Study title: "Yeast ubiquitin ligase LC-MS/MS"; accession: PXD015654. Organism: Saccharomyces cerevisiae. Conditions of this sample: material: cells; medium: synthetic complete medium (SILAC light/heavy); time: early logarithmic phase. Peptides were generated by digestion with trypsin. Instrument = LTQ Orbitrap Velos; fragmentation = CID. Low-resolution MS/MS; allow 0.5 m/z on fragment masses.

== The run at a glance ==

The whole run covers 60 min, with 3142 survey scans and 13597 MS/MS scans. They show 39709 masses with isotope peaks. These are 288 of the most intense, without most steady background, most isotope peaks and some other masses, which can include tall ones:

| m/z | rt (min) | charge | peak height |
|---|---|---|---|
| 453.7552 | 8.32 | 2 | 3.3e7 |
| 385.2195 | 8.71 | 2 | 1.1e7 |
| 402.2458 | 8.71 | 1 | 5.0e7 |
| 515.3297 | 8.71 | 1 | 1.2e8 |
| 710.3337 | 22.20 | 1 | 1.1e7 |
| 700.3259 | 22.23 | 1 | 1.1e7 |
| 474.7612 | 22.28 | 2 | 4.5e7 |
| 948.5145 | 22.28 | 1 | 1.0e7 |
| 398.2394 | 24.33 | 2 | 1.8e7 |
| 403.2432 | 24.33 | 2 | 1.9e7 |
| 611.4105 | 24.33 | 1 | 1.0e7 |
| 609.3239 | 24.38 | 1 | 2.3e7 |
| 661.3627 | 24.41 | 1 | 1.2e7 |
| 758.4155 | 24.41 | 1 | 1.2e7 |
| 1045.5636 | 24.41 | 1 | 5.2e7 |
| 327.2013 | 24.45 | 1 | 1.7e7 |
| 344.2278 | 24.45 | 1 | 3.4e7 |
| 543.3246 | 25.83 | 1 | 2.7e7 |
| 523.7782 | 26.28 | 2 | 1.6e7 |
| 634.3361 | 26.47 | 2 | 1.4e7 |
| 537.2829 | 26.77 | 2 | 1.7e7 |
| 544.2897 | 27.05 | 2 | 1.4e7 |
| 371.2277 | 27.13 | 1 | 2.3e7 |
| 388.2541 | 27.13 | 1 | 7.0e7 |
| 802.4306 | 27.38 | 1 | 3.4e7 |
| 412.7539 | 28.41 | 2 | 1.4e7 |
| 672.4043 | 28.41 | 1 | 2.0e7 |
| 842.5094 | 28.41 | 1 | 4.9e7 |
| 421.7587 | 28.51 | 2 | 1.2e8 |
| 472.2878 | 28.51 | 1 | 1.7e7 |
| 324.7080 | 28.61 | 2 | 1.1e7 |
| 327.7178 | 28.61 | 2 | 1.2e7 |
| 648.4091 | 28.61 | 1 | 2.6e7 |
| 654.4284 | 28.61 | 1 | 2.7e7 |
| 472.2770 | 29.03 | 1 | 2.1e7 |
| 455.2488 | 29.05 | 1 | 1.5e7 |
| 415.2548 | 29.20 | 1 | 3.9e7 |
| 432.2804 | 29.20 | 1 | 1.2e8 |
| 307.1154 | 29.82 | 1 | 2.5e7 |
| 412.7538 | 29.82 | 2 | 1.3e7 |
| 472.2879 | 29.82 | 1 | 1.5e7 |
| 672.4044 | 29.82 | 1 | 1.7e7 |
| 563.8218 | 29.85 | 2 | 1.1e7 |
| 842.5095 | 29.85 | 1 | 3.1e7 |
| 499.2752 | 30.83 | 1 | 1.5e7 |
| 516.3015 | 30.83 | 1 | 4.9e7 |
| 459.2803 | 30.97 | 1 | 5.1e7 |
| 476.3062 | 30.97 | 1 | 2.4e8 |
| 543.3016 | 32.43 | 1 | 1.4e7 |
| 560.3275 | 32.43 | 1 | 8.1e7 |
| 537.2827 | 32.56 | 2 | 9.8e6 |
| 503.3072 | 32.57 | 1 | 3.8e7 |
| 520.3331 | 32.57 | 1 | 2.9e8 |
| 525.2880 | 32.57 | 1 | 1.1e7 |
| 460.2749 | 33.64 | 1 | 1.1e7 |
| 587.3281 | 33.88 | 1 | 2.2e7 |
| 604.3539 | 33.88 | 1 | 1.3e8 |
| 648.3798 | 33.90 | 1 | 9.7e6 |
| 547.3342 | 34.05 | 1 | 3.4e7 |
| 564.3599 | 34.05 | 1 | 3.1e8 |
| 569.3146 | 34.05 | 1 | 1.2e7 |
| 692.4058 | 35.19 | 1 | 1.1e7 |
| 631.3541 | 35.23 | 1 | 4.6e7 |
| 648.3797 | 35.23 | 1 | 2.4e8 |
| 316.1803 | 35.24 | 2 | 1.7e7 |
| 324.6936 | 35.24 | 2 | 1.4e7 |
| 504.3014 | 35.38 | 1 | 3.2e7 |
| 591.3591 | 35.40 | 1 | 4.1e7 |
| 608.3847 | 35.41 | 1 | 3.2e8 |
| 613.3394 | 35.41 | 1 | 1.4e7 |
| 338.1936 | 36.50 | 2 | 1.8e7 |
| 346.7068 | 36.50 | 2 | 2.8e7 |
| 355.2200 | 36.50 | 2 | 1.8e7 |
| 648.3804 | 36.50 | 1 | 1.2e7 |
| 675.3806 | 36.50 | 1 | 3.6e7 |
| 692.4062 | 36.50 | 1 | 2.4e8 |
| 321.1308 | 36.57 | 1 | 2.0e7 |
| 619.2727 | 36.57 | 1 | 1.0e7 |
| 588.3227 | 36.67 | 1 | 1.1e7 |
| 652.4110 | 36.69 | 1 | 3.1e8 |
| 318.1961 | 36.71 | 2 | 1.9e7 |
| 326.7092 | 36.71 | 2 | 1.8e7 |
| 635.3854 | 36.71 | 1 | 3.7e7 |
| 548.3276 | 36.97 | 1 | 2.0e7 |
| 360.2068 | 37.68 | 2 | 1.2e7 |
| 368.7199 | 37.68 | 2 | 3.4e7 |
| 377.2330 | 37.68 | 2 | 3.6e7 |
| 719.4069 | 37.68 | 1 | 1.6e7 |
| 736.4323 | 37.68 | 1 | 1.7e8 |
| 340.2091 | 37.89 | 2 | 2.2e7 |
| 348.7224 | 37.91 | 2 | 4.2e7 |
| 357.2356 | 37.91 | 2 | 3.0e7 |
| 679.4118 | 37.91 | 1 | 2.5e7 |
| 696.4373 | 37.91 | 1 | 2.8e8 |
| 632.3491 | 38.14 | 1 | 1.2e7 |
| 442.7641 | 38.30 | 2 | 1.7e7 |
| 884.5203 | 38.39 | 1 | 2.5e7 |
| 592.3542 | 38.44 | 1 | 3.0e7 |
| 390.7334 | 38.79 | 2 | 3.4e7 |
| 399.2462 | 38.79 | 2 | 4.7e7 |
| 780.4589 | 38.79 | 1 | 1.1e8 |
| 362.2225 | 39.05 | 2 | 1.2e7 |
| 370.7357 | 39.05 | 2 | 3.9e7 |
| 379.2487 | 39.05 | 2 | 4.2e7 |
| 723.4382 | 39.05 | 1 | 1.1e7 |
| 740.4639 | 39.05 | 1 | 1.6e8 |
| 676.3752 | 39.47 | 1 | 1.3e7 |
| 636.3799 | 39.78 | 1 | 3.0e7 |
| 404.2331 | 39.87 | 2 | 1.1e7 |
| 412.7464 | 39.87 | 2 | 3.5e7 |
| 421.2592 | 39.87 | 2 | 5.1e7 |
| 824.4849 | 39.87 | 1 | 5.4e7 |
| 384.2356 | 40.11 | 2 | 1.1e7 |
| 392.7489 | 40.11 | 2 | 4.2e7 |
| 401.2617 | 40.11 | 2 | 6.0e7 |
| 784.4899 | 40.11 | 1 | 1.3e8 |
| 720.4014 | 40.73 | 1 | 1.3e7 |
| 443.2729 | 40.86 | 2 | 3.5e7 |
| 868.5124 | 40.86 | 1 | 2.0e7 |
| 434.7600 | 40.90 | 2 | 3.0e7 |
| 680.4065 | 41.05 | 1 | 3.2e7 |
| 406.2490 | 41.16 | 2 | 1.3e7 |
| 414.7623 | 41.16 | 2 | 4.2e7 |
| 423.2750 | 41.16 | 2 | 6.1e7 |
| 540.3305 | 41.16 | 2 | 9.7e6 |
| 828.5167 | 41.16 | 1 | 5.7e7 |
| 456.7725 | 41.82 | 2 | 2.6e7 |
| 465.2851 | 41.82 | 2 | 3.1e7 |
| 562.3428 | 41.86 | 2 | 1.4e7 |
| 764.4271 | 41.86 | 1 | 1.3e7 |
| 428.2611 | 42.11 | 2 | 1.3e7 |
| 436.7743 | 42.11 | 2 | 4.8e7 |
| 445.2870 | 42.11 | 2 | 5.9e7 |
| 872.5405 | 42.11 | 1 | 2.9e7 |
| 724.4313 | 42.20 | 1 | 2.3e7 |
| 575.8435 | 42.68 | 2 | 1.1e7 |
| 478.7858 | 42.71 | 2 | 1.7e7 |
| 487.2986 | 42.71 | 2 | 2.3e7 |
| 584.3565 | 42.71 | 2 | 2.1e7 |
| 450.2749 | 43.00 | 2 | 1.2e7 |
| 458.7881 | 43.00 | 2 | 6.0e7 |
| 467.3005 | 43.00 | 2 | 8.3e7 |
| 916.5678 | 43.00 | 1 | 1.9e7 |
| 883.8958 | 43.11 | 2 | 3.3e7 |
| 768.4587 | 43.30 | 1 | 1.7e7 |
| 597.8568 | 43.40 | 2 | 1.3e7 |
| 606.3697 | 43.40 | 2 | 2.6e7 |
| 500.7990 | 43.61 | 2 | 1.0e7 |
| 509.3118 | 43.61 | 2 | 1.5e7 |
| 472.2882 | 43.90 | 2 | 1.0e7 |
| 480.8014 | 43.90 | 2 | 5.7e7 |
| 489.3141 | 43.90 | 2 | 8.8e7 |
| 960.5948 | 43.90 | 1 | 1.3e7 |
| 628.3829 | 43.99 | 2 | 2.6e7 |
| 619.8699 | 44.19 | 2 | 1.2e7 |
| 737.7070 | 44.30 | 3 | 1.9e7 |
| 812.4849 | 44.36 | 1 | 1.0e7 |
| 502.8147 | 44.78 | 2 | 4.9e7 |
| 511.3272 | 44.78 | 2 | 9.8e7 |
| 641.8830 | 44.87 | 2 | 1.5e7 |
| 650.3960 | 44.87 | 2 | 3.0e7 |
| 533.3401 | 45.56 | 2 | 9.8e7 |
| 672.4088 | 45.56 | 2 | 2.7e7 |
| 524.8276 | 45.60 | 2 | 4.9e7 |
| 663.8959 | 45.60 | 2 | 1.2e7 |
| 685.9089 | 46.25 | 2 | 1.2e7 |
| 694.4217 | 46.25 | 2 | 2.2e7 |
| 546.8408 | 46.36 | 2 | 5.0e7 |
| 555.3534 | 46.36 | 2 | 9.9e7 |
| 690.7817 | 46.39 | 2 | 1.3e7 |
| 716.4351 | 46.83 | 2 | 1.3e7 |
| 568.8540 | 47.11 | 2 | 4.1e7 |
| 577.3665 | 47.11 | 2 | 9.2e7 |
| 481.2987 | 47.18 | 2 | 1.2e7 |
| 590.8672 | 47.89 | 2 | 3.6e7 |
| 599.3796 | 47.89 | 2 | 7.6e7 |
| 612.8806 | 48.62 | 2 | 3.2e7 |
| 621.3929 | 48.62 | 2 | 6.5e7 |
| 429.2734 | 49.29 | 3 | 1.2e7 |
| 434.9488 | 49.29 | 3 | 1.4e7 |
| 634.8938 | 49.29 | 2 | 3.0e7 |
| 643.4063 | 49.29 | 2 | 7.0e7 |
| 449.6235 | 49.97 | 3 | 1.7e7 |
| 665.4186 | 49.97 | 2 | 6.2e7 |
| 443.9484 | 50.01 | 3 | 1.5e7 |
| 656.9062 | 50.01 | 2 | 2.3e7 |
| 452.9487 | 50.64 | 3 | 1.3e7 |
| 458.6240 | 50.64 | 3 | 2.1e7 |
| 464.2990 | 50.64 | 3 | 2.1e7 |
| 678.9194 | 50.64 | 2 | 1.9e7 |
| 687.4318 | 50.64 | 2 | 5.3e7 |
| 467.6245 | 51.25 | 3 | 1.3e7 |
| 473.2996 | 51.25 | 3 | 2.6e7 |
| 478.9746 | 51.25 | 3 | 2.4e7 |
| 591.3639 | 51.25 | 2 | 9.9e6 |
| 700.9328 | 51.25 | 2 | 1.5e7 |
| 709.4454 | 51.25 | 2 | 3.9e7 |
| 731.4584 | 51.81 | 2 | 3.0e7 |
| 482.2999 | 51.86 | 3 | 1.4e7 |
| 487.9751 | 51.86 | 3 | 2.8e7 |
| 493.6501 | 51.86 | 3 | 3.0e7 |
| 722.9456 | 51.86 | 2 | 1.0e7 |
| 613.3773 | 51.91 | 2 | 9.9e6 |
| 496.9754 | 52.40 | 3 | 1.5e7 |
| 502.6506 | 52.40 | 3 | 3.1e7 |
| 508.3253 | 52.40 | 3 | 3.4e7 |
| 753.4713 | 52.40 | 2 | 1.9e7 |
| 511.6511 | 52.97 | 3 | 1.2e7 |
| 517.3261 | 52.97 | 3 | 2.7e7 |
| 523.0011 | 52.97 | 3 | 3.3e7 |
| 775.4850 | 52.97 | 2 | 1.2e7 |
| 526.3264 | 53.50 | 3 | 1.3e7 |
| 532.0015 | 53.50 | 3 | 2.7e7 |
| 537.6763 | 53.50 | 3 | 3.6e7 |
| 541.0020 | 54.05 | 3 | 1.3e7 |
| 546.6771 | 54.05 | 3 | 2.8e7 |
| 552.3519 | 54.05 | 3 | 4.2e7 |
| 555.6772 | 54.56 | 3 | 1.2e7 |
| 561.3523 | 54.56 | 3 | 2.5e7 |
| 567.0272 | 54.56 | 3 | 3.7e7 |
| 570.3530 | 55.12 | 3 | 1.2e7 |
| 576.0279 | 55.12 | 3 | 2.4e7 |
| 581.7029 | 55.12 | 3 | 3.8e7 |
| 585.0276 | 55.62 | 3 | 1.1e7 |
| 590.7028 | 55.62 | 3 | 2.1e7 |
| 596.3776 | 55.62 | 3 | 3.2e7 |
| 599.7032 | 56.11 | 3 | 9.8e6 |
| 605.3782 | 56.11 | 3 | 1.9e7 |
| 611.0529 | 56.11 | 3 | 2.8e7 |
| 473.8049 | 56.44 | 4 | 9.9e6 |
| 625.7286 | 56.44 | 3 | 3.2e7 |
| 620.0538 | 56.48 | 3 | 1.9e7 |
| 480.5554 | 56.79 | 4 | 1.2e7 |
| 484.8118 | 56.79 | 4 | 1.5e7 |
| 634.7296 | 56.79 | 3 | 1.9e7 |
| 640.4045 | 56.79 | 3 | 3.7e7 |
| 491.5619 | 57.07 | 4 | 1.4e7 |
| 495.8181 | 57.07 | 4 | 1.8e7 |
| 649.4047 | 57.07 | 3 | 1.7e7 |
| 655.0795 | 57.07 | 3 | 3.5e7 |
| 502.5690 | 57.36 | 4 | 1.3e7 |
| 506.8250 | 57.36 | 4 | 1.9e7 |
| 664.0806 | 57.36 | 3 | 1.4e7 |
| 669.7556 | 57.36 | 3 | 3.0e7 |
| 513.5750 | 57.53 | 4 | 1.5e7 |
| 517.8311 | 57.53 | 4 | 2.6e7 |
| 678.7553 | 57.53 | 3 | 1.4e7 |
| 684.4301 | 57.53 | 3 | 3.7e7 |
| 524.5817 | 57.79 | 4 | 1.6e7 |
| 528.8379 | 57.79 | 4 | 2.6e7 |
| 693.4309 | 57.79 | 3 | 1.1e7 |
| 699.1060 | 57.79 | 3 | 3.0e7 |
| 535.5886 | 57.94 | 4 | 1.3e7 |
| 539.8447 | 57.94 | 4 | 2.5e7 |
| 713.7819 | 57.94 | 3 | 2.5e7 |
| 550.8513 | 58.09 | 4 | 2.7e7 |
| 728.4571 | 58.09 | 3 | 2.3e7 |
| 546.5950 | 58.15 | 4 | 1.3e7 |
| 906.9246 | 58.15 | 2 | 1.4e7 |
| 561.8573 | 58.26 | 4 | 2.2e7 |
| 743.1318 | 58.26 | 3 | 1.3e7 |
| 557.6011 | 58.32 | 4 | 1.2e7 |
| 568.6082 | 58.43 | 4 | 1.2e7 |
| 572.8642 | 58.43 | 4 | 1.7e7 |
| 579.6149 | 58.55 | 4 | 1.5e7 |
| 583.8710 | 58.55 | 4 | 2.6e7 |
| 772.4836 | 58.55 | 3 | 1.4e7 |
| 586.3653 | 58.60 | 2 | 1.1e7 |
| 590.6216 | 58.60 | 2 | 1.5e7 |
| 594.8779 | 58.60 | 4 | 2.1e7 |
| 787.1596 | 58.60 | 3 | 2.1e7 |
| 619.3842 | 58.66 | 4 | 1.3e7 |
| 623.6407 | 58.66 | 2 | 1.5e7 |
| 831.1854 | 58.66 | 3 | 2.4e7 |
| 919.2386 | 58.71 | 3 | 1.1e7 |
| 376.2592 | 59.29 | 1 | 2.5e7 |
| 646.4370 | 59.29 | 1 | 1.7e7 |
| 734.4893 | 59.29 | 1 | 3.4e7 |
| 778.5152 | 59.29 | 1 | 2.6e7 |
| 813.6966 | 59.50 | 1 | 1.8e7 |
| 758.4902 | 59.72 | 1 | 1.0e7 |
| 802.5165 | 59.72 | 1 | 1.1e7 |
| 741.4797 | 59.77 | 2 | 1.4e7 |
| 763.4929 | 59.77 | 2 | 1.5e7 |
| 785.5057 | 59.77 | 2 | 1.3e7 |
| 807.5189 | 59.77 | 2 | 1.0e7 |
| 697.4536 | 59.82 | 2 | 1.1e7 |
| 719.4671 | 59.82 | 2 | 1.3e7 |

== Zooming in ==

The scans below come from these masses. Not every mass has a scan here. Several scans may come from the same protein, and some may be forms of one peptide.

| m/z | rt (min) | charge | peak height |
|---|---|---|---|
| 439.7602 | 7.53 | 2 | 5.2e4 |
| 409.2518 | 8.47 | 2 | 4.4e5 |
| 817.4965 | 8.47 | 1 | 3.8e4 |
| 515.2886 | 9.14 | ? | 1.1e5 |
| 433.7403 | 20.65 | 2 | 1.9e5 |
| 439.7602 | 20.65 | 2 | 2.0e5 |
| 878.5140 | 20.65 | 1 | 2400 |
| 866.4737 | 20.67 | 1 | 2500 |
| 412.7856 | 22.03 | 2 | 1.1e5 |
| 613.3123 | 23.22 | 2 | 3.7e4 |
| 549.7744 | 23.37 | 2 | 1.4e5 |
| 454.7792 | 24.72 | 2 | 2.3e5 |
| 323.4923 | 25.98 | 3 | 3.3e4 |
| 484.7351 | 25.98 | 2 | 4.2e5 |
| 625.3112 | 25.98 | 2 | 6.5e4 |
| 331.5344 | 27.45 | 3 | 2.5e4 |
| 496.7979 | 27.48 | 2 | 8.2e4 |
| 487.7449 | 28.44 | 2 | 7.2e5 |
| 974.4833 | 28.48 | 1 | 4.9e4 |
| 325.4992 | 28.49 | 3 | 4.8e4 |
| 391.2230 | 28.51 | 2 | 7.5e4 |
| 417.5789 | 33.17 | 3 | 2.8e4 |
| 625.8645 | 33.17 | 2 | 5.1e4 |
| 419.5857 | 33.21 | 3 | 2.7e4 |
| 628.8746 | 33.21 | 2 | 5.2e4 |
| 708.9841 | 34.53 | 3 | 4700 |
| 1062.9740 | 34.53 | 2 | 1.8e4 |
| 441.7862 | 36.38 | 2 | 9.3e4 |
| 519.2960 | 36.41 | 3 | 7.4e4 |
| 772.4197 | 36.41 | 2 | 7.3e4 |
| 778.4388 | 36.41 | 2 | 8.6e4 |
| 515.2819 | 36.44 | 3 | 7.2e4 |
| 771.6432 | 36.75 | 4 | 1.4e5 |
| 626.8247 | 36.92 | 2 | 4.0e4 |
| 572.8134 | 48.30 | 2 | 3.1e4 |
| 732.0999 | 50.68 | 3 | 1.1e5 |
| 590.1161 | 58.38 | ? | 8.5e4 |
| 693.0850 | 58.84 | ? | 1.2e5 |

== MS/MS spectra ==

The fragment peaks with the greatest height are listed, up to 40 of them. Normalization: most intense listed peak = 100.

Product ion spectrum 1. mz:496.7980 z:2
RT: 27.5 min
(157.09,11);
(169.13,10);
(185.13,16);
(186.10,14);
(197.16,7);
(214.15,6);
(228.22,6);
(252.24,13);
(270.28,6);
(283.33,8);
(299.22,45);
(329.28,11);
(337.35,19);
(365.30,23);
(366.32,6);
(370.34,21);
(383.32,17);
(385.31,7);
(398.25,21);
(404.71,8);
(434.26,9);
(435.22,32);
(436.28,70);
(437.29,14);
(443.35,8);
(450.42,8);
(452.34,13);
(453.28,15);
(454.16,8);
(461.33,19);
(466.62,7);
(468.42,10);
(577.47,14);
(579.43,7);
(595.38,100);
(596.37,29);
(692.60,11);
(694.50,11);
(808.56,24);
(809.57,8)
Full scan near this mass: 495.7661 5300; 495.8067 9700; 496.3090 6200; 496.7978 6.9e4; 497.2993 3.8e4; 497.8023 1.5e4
Likeliest peptide: ALNVPLHTK [confident]
Fragment matches:
385.31: y3
595.38: y5
694.50: y6
808.56: y7
404.71: y7++
461.33: y8++
185.13: b2
299.22: b3
398.25: b4
157.09: a2
596.37: y5 iso1
809.57: y7 iso1

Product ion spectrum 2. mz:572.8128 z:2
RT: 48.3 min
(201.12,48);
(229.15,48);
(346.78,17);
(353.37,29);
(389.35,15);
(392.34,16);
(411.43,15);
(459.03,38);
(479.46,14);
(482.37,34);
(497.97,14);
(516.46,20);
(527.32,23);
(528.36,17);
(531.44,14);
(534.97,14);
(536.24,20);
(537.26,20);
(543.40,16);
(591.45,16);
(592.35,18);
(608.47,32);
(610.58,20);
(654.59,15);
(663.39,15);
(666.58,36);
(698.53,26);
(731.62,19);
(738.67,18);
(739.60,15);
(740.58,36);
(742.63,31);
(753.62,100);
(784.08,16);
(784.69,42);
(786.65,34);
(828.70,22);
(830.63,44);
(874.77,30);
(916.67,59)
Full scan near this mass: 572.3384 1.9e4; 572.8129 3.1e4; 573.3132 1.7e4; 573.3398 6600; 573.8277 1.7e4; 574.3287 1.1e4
Likeliest peptide: DLYSLAESIK[Label:13C(6)] [confident]
Fragment matches:
353.37: y3
482.37: y4
666.58: y6
753.62: y7
916.67: y8
459.03: y8++
229.15: b2
392.34: b3
479.46: b4
592.35: b5
663.39: b6
201.12: a2

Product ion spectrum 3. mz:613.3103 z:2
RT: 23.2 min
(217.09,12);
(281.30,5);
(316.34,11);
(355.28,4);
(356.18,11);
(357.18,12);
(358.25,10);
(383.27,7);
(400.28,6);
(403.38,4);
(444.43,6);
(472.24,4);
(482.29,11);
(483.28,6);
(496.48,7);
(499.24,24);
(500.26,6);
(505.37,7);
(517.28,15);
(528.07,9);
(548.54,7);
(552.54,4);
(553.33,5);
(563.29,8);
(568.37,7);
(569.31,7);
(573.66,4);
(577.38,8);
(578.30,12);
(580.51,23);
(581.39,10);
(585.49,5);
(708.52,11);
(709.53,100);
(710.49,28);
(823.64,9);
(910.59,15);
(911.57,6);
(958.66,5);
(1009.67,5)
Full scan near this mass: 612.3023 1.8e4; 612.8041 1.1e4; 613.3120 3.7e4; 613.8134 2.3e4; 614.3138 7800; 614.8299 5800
Likeliest peptide: SEVSNPPAYGAK[Label:13C(6)] [confident]
Fragment matches:
281.30: y3
444.43: y4
709.53: y7
355.28: y7++
823.64: y8
910.59: y9
1009.67: y10
505.37: y10++
217.09: b2
316.34: b3
403.38: b4
517.28: b5
499.24: b5-H2O
710.49: y7 iso1
911.57: y9 iso1

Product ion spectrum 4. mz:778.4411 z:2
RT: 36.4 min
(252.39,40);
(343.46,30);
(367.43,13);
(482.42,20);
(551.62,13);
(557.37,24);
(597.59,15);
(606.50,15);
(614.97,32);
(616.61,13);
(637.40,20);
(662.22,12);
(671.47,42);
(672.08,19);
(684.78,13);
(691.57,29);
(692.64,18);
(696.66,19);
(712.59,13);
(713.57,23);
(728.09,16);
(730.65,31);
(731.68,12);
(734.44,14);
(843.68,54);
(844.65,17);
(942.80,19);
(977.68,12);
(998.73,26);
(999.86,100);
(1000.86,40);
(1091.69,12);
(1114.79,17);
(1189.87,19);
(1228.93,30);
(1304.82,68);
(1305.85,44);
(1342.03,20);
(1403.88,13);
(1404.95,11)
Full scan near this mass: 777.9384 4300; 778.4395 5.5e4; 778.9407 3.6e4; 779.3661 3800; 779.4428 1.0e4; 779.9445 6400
Likeliest peptide: TLINDGVLNK[Label:13C(6)]DDVK[Label:13C(6)] [confident]
Fragment matches:
252.39: y2
367.43: y3
482.42: y4
616.61: y5
730.65: y6
843.68: y7
942.80: y8
999.86: y9
1114.79: y10
1228.93: y11
614.97: y11++
1342.03: y12
671.47: y12++
728.09: y13++
557.37: b5
713.57: b7
1189.87: b11
1304.82: b12
1403.88: b13
712.59: y6-H2O
597.59: b6-NH3
731.68: y6 iso1
844.65: y7 iso1
1000.86: y9 iso1
1305.85: b12 iso1
1404.95: b13 iso1

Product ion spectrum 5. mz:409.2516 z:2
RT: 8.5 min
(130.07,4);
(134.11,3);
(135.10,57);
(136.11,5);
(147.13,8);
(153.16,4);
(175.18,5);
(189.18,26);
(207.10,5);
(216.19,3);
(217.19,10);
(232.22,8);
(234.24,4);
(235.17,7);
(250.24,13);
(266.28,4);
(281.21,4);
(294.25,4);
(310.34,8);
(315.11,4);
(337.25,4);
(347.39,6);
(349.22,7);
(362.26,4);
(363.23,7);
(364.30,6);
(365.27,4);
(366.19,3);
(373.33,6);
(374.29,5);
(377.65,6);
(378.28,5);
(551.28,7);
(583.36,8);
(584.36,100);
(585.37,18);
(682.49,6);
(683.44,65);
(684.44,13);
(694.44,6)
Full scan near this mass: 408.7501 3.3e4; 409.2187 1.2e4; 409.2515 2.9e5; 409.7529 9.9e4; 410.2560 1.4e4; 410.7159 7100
Likeliest peptide: K[Label:13C(6)]VGYNPK[Label:13C(6)] [confident]
Fragment matches:
153.16: y1
250.24: y2
584.36: y5
683.44: y6
234.24: b2
135.10: y1-H2O
232.22: y2-H2O
216.19: b2-H2O
217.19: b2-NH3
551.28: b5-NH3
585.37: y5 iso1
684.44: y6 iso1

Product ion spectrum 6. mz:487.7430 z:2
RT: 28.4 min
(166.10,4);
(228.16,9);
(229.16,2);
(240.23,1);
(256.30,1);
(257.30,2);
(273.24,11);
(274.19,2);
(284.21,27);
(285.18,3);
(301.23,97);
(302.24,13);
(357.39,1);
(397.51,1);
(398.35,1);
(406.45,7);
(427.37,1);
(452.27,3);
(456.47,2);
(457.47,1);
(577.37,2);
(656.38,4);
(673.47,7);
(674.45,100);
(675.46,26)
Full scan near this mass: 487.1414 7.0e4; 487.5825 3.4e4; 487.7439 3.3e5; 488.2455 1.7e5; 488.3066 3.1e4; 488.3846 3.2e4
Likeliest peptide: YHPGYFGK[Label:13C(6)] [confident]
Fragment matches:
674.45: y6
406.45: y7++
301.23: b2
228.16: b4++
656.38: y6-H2O
284.21: b2-NH3
273.24: a2
675.46: y6 iso1

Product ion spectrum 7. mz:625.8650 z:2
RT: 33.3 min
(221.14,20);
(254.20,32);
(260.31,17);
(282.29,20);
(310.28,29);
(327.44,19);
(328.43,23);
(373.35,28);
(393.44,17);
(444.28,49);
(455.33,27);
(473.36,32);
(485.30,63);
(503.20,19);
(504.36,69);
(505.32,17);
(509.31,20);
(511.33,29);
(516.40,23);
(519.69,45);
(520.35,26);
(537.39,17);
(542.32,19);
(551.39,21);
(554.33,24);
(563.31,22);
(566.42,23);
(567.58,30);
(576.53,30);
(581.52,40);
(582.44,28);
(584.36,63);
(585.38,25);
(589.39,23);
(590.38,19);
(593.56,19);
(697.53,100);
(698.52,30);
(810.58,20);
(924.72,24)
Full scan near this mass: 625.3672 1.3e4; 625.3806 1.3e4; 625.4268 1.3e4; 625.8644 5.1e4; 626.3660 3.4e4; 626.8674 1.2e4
Likeliest peptide: VLNNLIVSHNK [confident]
Fragment matches:
485.30: y4
584.36: y5
697.53: y6
810.58: y7
519.69: y9++
576.53: y10++
554.33: b5
310.28: b3-NH3
537.39: b5-NH3
585.38: y5 iso1
698.52: y6 iso1

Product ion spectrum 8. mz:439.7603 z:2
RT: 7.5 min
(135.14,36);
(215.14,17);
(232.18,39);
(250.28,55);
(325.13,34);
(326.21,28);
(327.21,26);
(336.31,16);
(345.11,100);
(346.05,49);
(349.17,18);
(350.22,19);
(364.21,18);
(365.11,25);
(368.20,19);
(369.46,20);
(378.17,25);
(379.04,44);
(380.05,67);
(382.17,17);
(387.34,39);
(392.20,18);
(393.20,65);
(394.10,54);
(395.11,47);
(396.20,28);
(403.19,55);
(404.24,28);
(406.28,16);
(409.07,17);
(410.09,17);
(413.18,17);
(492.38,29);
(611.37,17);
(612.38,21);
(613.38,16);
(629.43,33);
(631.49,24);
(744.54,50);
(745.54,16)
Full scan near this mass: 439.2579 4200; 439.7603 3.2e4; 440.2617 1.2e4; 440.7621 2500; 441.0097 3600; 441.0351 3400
Likeliest peptide: K[Label:13C(6)]LEDHPK[Label:13C(6)] [confident]
Fragment matches:
250.28: y2
387.34: y3
631.49: y5
744.54: y6
492.38: b4
629.43: b5
135.14: y1-H2O
232.18: y2-H2O
611.37: b5-H2O
612.38: b5-NH3
745.54: y6 iso1

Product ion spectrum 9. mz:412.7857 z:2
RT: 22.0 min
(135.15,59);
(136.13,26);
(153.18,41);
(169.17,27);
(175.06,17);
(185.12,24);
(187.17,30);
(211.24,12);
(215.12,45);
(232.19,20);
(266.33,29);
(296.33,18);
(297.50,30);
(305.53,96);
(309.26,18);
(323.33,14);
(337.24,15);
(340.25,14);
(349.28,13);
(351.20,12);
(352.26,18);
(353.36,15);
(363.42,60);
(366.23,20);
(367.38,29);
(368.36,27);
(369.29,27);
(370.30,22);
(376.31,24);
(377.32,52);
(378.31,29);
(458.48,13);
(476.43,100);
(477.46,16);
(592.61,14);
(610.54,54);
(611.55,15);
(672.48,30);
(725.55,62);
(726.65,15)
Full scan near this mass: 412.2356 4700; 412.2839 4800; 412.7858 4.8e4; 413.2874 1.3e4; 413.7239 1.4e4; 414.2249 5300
Likeliest peptide: VDK[Label:13C(6)]PLLK[Label:13C(6)] [confident]
Fragment matches:
153.18: y1
266.33: y2
476.43: y4
610.54: y5
725.55: y6
363.42: y6++
215.12: b2
349.28: b3
672.48: b6
135.15: y1-H2O
187.17: a2
477.46: y4 iso1
611.55: y5 iso1
726.65: y6 iso1

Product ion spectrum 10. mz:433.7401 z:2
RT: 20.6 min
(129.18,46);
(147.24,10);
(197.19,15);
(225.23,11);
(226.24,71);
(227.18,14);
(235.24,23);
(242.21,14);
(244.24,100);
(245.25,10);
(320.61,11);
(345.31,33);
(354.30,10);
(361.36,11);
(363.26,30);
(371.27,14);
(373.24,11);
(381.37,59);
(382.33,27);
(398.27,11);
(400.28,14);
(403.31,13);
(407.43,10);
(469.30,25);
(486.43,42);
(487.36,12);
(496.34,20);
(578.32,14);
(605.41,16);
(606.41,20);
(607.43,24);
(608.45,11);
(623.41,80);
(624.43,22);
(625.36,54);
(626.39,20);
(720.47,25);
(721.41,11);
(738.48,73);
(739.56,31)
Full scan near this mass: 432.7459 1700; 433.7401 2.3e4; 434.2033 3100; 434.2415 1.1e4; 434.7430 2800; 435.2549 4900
Likeliest peptide: KLEDHPK [confident]
Fragment matches:
147.24: y1
244.24: y2
381.37: y3
496.34: y4
625.36: y5
738.48: y6
242.21: b2
371.27: b3
486.43: b4
623.41: b5
720.47: b6
129.18: y1-H2O
226.24: y2-H2O
363.26: y3-H2O
225.23: b2-NH3
354.30: b3-NH3
469.30: b4-NH3
605.41: b5-H2O
606.41: b5-NH3
487.36: b4 iso1
624.43: b5 iso1
626.39: y5 iso1
739.56: y6 iso1

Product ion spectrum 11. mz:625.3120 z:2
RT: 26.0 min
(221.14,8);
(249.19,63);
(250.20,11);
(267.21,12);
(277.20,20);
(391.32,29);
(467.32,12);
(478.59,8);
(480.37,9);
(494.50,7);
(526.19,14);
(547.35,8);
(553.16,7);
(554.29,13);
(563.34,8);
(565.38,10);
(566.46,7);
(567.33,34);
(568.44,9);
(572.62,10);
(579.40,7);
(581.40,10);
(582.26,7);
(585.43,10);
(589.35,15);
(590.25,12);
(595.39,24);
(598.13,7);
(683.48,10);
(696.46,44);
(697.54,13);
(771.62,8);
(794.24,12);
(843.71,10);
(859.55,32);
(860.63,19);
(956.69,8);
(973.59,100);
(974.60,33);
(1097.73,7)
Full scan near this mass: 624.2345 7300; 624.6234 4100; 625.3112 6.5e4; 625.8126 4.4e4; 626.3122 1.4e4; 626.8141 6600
Likeliest peptide: YINYESNVNK[Label:13C(6)] [confident]
Fragment matches:
267.21: y2
480.37: y4
567.33: y5
696.46: y6
859.55: y7
973.59: y8
277.20: b2
391.32: b3
554.29: b4
683.48: b5
1097.73: b9
249.19: a2
568.44: y5 iso1
697.54: y6 iso1
860.63: y7 iso1
974.60: y8 iso1

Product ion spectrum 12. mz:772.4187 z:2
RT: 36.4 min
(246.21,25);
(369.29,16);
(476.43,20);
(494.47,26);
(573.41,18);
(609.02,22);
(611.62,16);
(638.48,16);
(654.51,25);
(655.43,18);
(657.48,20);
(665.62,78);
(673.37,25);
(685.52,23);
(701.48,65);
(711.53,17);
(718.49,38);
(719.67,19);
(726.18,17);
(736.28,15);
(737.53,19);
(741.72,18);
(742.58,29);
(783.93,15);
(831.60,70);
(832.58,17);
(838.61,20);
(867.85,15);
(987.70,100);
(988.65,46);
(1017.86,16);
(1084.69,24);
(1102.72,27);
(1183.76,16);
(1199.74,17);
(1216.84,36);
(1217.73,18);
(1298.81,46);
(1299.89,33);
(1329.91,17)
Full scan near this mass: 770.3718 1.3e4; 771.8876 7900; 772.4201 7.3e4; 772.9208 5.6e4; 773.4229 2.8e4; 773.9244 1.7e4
Relative to scan 4, this peptide measures about 12.04 Da lighter. Moved by the same mass: that scan's y6 to 718.49, y7 to 831.60, y9 to 987.70, y10 to 1102.72, y11 to 1216.84.
Likeliest peptide: TLINDGVLNKDDVK [confident]
Fragment matches:
246.21: y2
476.43: y4
718.49: y6
831.60: y7
987.70: y9
494.47: y9++
1102.72: y10
1216.84: y11
609.02: y11++
1329.91: y12
665.62: y12++
1183.76: b11
1298.81: b12
701.48: y6-NH3
1084.69: y10-H2O
1199.74: y11-NH3
685.52: a7
719.67: y6 iso1
832.58: y7 iso1
988.65: y9 iso1
1217.73: y11 iso1
1299.89: b12 iso1

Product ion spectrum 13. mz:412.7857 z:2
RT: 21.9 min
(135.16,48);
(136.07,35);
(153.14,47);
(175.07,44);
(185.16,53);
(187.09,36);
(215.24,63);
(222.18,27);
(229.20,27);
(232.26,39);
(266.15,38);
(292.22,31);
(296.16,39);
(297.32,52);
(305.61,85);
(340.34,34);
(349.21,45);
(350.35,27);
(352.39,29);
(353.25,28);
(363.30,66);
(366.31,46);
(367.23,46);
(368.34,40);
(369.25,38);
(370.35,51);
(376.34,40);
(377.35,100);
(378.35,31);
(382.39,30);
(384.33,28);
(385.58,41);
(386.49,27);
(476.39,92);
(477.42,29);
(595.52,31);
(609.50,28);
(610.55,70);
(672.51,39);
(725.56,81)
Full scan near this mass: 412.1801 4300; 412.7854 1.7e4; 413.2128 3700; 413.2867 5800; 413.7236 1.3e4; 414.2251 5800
Same precursor as scan 9 and at about the same time. Recurring here: that scan's b3, b6, y1, y2, y4, y5, y6 and y6++.
Likeliest peptide: VDK[Label:13C(6)]PLLK[Label:13C(6)] [confident]
Fragment matches:
153.14: y1
266.15: y2
476.39: y4
610.55: y5
725.56: y6
363.30: y6++
215.24: b2
349.21: b3
672.51: b6
135.16: y1-H2O
187.09: a2
477.42: y4 iso1

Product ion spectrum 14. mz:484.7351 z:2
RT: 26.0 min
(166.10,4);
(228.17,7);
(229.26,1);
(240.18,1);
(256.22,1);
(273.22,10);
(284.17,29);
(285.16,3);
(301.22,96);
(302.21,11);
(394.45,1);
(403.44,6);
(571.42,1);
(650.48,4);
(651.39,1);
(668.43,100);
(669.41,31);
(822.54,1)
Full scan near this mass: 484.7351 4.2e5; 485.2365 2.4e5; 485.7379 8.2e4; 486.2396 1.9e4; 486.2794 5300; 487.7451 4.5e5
Relative to scan 6, the neutral mass is about 6.02 Da lighter. Shared peaks include scan 6's b2 and b4++. Moved by the same mass, divided by the ion's charge: scan 6's y6 to 668.43, y7++ to 403.44.
Likeliest peptide: YHPGYFGK [confident]
Fragment matches:
668.43: y6
403.44: y7++
301.22: b2
228.17: b4++
822.54: b7
650.48: y6-H2O
284.17: b2-NH3
273.22: a2
669.41: y6 iso1

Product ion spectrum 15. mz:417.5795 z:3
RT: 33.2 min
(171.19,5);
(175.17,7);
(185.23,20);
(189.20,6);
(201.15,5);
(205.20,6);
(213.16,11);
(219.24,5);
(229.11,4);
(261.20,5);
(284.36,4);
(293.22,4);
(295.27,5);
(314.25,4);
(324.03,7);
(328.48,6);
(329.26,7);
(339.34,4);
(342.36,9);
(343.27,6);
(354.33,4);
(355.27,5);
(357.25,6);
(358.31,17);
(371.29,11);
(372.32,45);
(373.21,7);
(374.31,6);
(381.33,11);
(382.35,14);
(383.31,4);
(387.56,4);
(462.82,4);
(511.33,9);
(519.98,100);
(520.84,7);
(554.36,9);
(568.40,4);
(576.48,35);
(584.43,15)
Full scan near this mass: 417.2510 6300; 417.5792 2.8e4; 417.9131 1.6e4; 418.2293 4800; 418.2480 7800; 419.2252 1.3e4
The same neutral mass as scan 7, at another charge and at about the same time. Shared peaks include that scan's b5, y5, y9++ and y10++.
Likeliest peptide: VLNNLIVSHNK [confident]
Fragment matches:
261.20: y2
584.43: y5
462.82: y8++
519.98: y9++
576.48: y10++
213.16: b2
554.36: b5
381.33: y3-NH3
185.23: a2

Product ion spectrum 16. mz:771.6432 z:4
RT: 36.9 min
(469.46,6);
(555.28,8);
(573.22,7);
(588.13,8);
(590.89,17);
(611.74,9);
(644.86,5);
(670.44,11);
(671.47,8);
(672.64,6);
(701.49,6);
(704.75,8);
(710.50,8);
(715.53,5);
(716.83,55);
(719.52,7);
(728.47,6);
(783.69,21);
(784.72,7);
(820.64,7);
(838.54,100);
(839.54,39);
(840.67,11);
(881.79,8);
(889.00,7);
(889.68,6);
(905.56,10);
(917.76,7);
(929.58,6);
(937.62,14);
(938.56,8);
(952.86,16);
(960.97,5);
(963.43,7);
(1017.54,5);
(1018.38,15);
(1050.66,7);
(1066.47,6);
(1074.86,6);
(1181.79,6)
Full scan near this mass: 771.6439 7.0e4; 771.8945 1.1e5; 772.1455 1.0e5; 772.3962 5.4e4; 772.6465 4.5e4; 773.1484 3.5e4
Likeliest peptide: PTTAPNHPPAPVPSSNPVASNLVPAPSSDHK [fairly confident]
Fragment matches:
573.22: y5
670.44: y6
838.54: y8
937.62: y9
952.86: y19++
905.56: y27+++
719.52: b7
590.89: b12++
783.69: b16++
881.79: b18++
1017.54: b21++
555.28: y5-H2O
839.54: y8 iso1
938.56: y9 iso1

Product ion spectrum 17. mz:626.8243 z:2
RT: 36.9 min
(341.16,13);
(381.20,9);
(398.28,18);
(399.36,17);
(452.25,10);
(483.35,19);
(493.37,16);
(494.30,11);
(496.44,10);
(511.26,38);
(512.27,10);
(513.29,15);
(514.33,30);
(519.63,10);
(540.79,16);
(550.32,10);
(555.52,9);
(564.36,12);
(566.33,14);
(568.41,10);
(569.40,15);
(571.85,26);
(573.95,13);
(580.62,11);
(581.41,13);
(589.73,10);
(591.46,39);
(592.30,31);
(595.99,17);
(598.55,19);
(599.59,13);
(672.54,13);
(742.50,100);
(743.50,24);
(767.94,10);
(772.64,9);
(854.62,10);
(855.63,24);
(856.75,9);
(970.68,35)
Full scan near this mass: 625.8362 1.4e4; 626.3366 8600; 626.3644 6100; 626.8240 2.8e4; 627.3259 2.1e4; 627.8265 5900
Likeliest peptide: GPQDIDLDTIR[Label:13C(6)15N(4)] [confident]
Fragment matches:
399.36: y3
514.33: y4
742.50: y6
855.63: y7
970.68: y8
598.55: y10++
398.28: b4
511.26: b5
854.62: b8
381.20: b4-NH3
493.37: b5-H2O
483.35: a5
512.27: b5 iso1
743.50: y6 iso1
856.75: y7 iso1

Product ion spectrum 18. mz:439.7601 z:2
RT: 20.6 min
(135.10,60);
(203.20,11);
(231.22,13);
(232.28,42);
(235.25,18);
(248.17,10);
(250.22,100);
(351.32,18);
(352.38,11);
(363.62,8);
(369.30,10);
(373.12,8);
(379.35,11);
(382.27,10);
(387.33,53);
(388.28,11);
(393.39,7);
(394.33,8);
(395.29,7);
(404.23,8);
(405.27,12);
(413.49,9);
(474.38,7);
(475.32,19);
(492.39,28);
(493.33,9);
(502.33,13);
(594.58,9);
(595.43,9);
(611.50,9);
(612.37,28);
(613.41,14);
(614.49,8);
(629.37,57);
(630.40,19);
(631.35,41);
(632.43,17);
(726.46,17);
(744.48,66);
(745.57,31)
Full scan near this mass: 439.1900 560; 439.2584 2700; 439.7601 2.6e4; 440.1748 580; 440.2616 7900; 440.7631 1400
The same precursor as scan 8, but 13 min later. Shared peaks include that scan's b4, b5, y2, y3, y5 and y6.
Likeliest peptide: K[Label:13C(6)]LEDHPK[Label:13C(6)] [confident]
Fragment matches:
250.22: y2
387.33: y3
502.33: y4
631.35: y5
744.48: y6
248.17: b2
492.39: b4
629.37: b5
726.46: b6
135.10: y1-H2O
232.28: y2-H2O
369.30: y3-H2O
231.22: b2-NH3
474.38: b4-H2O
475.32: b4-NH3
612.37: b5-NH3
388.28: y3 iso1
493.33: b4 iso1
613.41: b5-NH3 iso1
630.40: b5 iso1
632.43: y5 iso1
745.57: y6 iso1

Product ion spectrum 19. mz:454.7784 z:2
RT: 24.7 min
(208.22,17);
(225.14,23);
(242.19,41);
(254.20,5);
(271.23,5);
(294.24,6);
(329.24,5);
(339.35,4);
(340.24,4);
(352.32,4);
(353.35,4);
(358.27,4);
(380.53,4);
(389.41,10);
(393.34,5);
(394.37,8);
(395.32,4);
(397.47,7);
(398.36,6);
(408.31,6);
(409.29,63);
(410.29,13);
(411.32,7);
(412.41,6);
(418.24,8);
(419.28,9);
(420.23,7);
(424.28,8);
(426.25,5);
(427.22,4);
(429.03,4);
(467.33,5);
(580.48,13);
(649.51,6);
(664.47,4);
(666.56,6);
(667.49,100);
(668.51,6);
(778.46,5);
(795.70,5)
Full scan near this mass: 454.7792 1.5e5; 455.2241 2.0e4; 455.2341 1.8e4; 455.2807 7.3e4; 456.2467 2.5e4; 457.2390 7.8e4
Likeliest peptide: none found

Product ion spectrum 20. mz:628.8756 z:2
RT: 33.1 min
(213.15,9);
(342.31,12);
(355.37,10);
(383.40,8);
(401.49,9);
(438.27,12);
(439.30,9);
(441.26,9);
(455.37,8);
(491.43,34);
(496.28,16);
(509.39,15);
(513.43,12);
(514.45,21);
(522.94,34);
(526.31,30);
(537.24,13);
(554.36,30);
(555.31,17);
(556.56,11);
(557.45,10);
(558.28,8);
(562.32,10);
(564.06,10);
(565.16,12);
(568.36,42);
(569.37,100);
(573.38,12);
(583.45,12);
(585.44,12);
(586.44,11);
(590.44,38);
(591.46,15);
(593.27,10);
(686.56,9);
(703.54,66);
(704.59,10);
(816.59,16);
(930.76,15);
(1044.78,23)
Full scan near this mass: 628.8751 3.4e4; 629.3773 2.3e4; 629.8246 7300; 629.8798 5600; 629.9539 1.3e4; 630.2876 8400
Relative to scan 15, the neutral mass is about 6.02 Da heavier. The peaks in common include that scan's b2 and b5. Shifted by that mass, divided by the ion's charge: that scan's y5 to 590.44, y9++ to 522.94.
Likeliest peptide: VLNNLIVSHNK[Label:13C(6)] [confident]
Fragment matches:
491.43: y4
590.44: y5
703.54: y6
816.59: y7
930.76: y8
1044.78: y9
522.94: y9++
213.15: b2
441.26: b4
554.36: b5
573.38: y5-NH3
686.56: y6-NH3
591.46: y5 iso1
704.59: y6 iso1

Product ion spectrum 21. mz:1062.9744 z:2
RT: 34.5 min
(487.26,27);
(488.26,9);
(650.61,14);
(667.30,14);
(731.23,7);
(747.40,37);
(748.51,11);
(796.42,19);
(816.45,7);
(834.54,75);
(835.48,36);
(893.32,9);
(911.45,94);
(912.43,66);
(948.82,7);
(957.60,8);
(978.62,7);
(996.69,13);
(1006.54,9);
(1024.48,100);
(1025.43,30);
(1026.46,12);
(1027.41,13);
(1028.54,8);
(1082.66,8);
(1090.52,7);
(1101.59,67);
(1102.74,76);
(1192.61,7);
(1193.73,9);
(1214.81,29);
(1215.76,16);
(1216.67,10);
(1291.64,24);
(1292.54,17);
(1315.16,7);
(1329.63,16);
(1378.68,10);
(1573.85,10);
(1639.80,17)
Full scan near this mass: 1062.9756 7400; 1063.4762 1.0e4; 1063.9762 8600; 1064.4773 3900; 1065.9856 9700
Likeliest peptide: [Gln->pyro-Glu]-QTHSDDEDLPAVSPYPNEK [confident]
Fragment matches:
487.26: y4
650.61: y5
747.40: y6
834.54: y7
1101.59: y10
1214.81: y11
1329.63: y12
1573.85: y14
667.30: b6
796.42: b7
911.45: b8
1024.48: b9
1192.61: b11
1291.64: b12
1378.68: b13
816.45: y7-H2O
893.32: b8-H2O
1006.54: b9-H2O
488.26: y4 iso1
748.51: y6 iso1
835.48: y7 iso1
912.43: b8 iso1
1025.43: b9 iso1
1215.76: y11 iso1
1292.54: b12 iso1

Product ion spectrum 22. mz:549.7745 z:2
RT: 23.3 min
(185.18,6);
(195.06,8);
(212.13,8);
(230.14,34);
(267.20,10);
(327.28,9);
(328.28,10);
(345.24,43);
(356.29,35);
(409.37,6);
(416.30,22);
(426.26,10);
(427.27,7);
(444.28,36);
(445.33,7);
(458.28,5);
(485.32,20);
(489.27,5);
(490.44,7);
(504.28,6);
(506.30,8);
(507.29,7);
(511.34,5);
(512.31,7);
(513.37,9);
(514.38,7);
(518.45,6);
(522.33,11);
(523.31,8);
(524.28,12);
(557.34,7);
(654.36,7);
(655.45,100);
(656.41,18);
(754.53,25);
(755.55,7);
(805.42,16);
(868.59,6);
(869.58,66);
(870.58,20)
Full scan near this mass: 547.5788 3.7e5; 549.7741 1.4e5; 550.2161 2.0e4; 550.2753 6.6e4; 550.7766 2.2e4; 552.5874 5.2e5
Likeliest peptide: TQDVLGENGR[Label:13C(6)15N(4)] [confident]
Fragment matches:
185.18: y1
356.29: y3
485.32: y4
655.45: y6
754.53: y7
869.58: y8
230.14: b2
345.24: b3
444.28: b4
557.34: b5
524.28: y5-H2O
212.13: b2-H2O
327.28: b3-H2O
426.26: b4-H2O
416.30: a4
328.28: b3-NH3 or y6++
445.33: b4 iso1
656.41: y6 iso1
755.55: y7 iso1
870.58: y8 iso1

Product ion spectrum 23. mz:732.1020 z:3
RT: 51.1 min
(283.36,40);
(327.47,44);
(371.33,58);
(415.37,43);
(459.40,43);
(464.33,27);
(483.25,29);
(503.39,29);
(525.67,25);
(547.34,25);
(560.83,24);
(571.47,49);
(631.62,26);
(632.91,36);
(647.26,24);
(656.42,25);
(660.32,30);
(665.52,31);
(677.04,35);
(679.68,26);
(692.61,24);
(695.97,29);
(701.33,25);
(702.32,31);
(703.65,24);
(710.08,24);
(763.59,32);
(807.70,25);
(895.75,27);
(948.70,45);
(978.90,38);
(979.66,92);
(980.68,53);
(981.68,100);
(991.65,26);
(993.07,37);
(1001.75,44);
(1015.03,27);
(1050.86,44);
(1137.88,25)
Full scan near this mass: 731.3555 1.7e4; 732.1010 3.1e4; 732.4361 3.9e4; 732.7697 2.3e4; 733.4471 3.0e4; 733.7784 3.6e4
Likeliest peptide: not identified

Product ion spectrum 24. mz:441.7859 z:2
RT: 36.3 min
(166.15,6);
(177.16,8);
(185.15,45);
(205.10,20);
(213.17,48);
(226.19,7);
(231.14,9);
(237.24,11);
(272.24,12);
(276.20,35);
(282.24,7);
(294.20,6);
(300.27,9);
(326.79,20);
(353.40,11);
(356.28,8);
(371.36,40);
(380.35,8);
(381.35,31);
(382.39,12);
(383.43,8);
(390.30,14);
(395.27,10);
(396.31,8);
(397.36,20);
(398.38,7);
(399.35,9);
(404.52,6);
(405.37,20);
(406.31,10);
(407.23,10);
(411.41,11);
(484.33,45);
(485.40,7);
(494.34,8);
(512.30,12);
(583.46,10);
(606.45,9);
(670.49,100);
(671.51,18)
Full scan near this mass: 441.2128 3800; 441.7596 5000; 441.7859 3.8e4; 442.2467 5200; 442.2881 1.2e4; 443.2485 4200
Likeliest peptide: VLSVLVSR[Label:13C(6)15N(4)] [confident]
Fragment matches:
371.36: y3
484.33: y4
583.46: y5
670.49: y6
213.17: b2
300.27: b3
399.35: b4
512.30: b5
282.24: b3-H2O
381.35: b4-H2O
494.34: b5-H2O
185.15: y1 or a2
272.24: y2 or a3
382.39: b4-H2O iso1
485.40: y4 iso1
671.51: y6 iso1

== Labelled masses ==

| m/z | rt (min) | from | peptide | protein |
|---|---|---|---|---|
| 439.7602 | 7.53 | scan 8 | K[Label:13C(6)]LEDHPK[Label:13C(6)] | TEF1 |
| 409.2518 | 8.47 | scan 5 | K[Label:13C(6)]VGYNPK[Label:13C(6)] | TEF1 |
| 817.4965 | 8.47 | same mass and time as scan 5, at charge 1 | K[Label:13C(6)]VGYNPK[Label:13C(6)] | TEF1 |
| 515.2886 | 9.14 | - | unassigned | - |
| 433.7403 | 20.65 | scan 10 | KLEDHPK | TEF1 |
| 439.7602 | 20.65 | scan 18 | K[Label:13C(6)]LEDHPK[Label:13C(6)] | TEF1 |
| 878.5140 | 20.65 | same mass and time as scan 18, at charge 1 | K[Label:13C(6)]LEDHPK[Label:13C(6)] | TEF1 |
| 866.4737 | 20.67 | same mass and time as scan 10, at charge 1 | KLEDHPK | TEF1 |
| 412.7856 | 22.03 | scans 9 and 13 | VDK[Label:13C(6)]PLLK[Label:13C(6)] | RPL2B |
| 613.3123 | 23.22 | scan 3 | SEVSNPPAYGAK[Label:13C(6)] | AAT2 |
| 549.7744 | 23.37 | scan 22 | TQDVLGENGR[Label:13C(6)15N(4)] | RPS3 |
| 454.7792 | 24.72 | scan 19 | unassigned | - |
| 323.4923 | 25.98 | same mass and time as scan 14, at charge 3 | YHPGYFGK | RPL28 |
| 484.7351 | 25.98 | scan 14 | YHPGYFGK | RPL28 |
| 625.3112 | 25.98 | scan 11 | YINYESNVNK[Label:13C(6)] | UTP6 |
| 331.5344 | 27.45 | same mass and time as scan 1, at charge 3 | ALNVPLHTK | PRO1 |
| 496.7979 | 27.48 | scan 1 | ALNVPLHTK | PRO1 |
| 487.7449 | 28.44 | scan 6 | YHPGYFGK[Label:13C(6)] | RPL28 |
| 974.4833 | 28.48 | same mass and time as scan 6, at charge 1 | YHPGYFGK[Label:13C(6)] | RPL28 |
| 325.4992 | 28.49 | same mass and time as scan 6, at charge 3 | YHPGYFGK[Label:13C(6)] | RPL28 |
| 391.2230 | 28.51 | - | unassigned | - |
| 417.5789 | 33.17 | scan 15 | VLNNLIVSHNK | MOT3 |
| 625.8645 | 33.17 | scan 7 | VLNNLIVSHNK | MOT3 |
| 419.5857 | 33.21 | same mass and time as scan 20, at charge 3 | VLNNLIVSHNK[Label:13C(6)] | MOT3 |
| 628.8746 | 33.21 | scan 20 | VLNNLIVSHNK[Label:13C(6)] | MOT3 |
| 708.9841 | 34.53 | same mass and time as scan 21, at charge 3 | [Gln->pyro-Glu]-QTHSDDEDLPAVSPYPNEK | LYS1 |
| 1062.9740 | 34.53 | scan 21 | [Gln->pyro-Glu]-QTHSDDEDLPAVSPYPNEK | LYS1 |
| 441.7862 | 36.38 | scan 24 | VLSVLVSR[Label:13C(6)15N(4)] | VPS74 |
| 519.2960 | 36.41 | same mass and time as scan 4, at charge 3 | TLINDGVLNK[Label:13C(6)]DDVK[Label:13C(6)] | MOT3 |
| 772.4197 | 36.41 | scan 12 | TLINDGVLNKDDVK | MOT3 |
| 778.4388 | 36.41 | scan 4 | TLINDGVLNK[Label:13C(6)]DDVK[Label:13C(6)] | MOT3 |
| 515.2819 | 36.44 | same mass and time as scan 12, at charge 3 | TLINDGVLNKDDVK | MOT3 |
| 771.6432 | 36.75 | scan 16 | PTTAPNHPPAPVPSSNPVASNLVPAPSSDHK | MOT3 |
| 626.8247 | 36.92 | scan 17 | GPQDIDLDTIR[Label:13C(6)15N(4)] | MGR1 |
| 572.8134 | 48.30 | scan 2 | DLYSLAESIK[Label:13C(6)] | KTR1 |
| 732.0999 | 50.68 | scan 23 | unassigned | - |
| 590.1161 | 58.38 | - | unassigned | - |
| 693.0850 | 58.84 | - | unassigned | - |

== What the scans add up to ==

- Scans 4, 7, 12, 15, 16 and 20: 3 peptides of Transcriptional activator/repressor MOT3 (MOT3, P54785). These scans cover residues 313-343, 465-478 and 480-490 of its 490 residues.
- Scans 5, 8, 10 and 18: 2 peptides of Elongation factor 1-alpha (TEF1, P02994). These scans cover residues 178-184 and 384-390 of its 458 residues.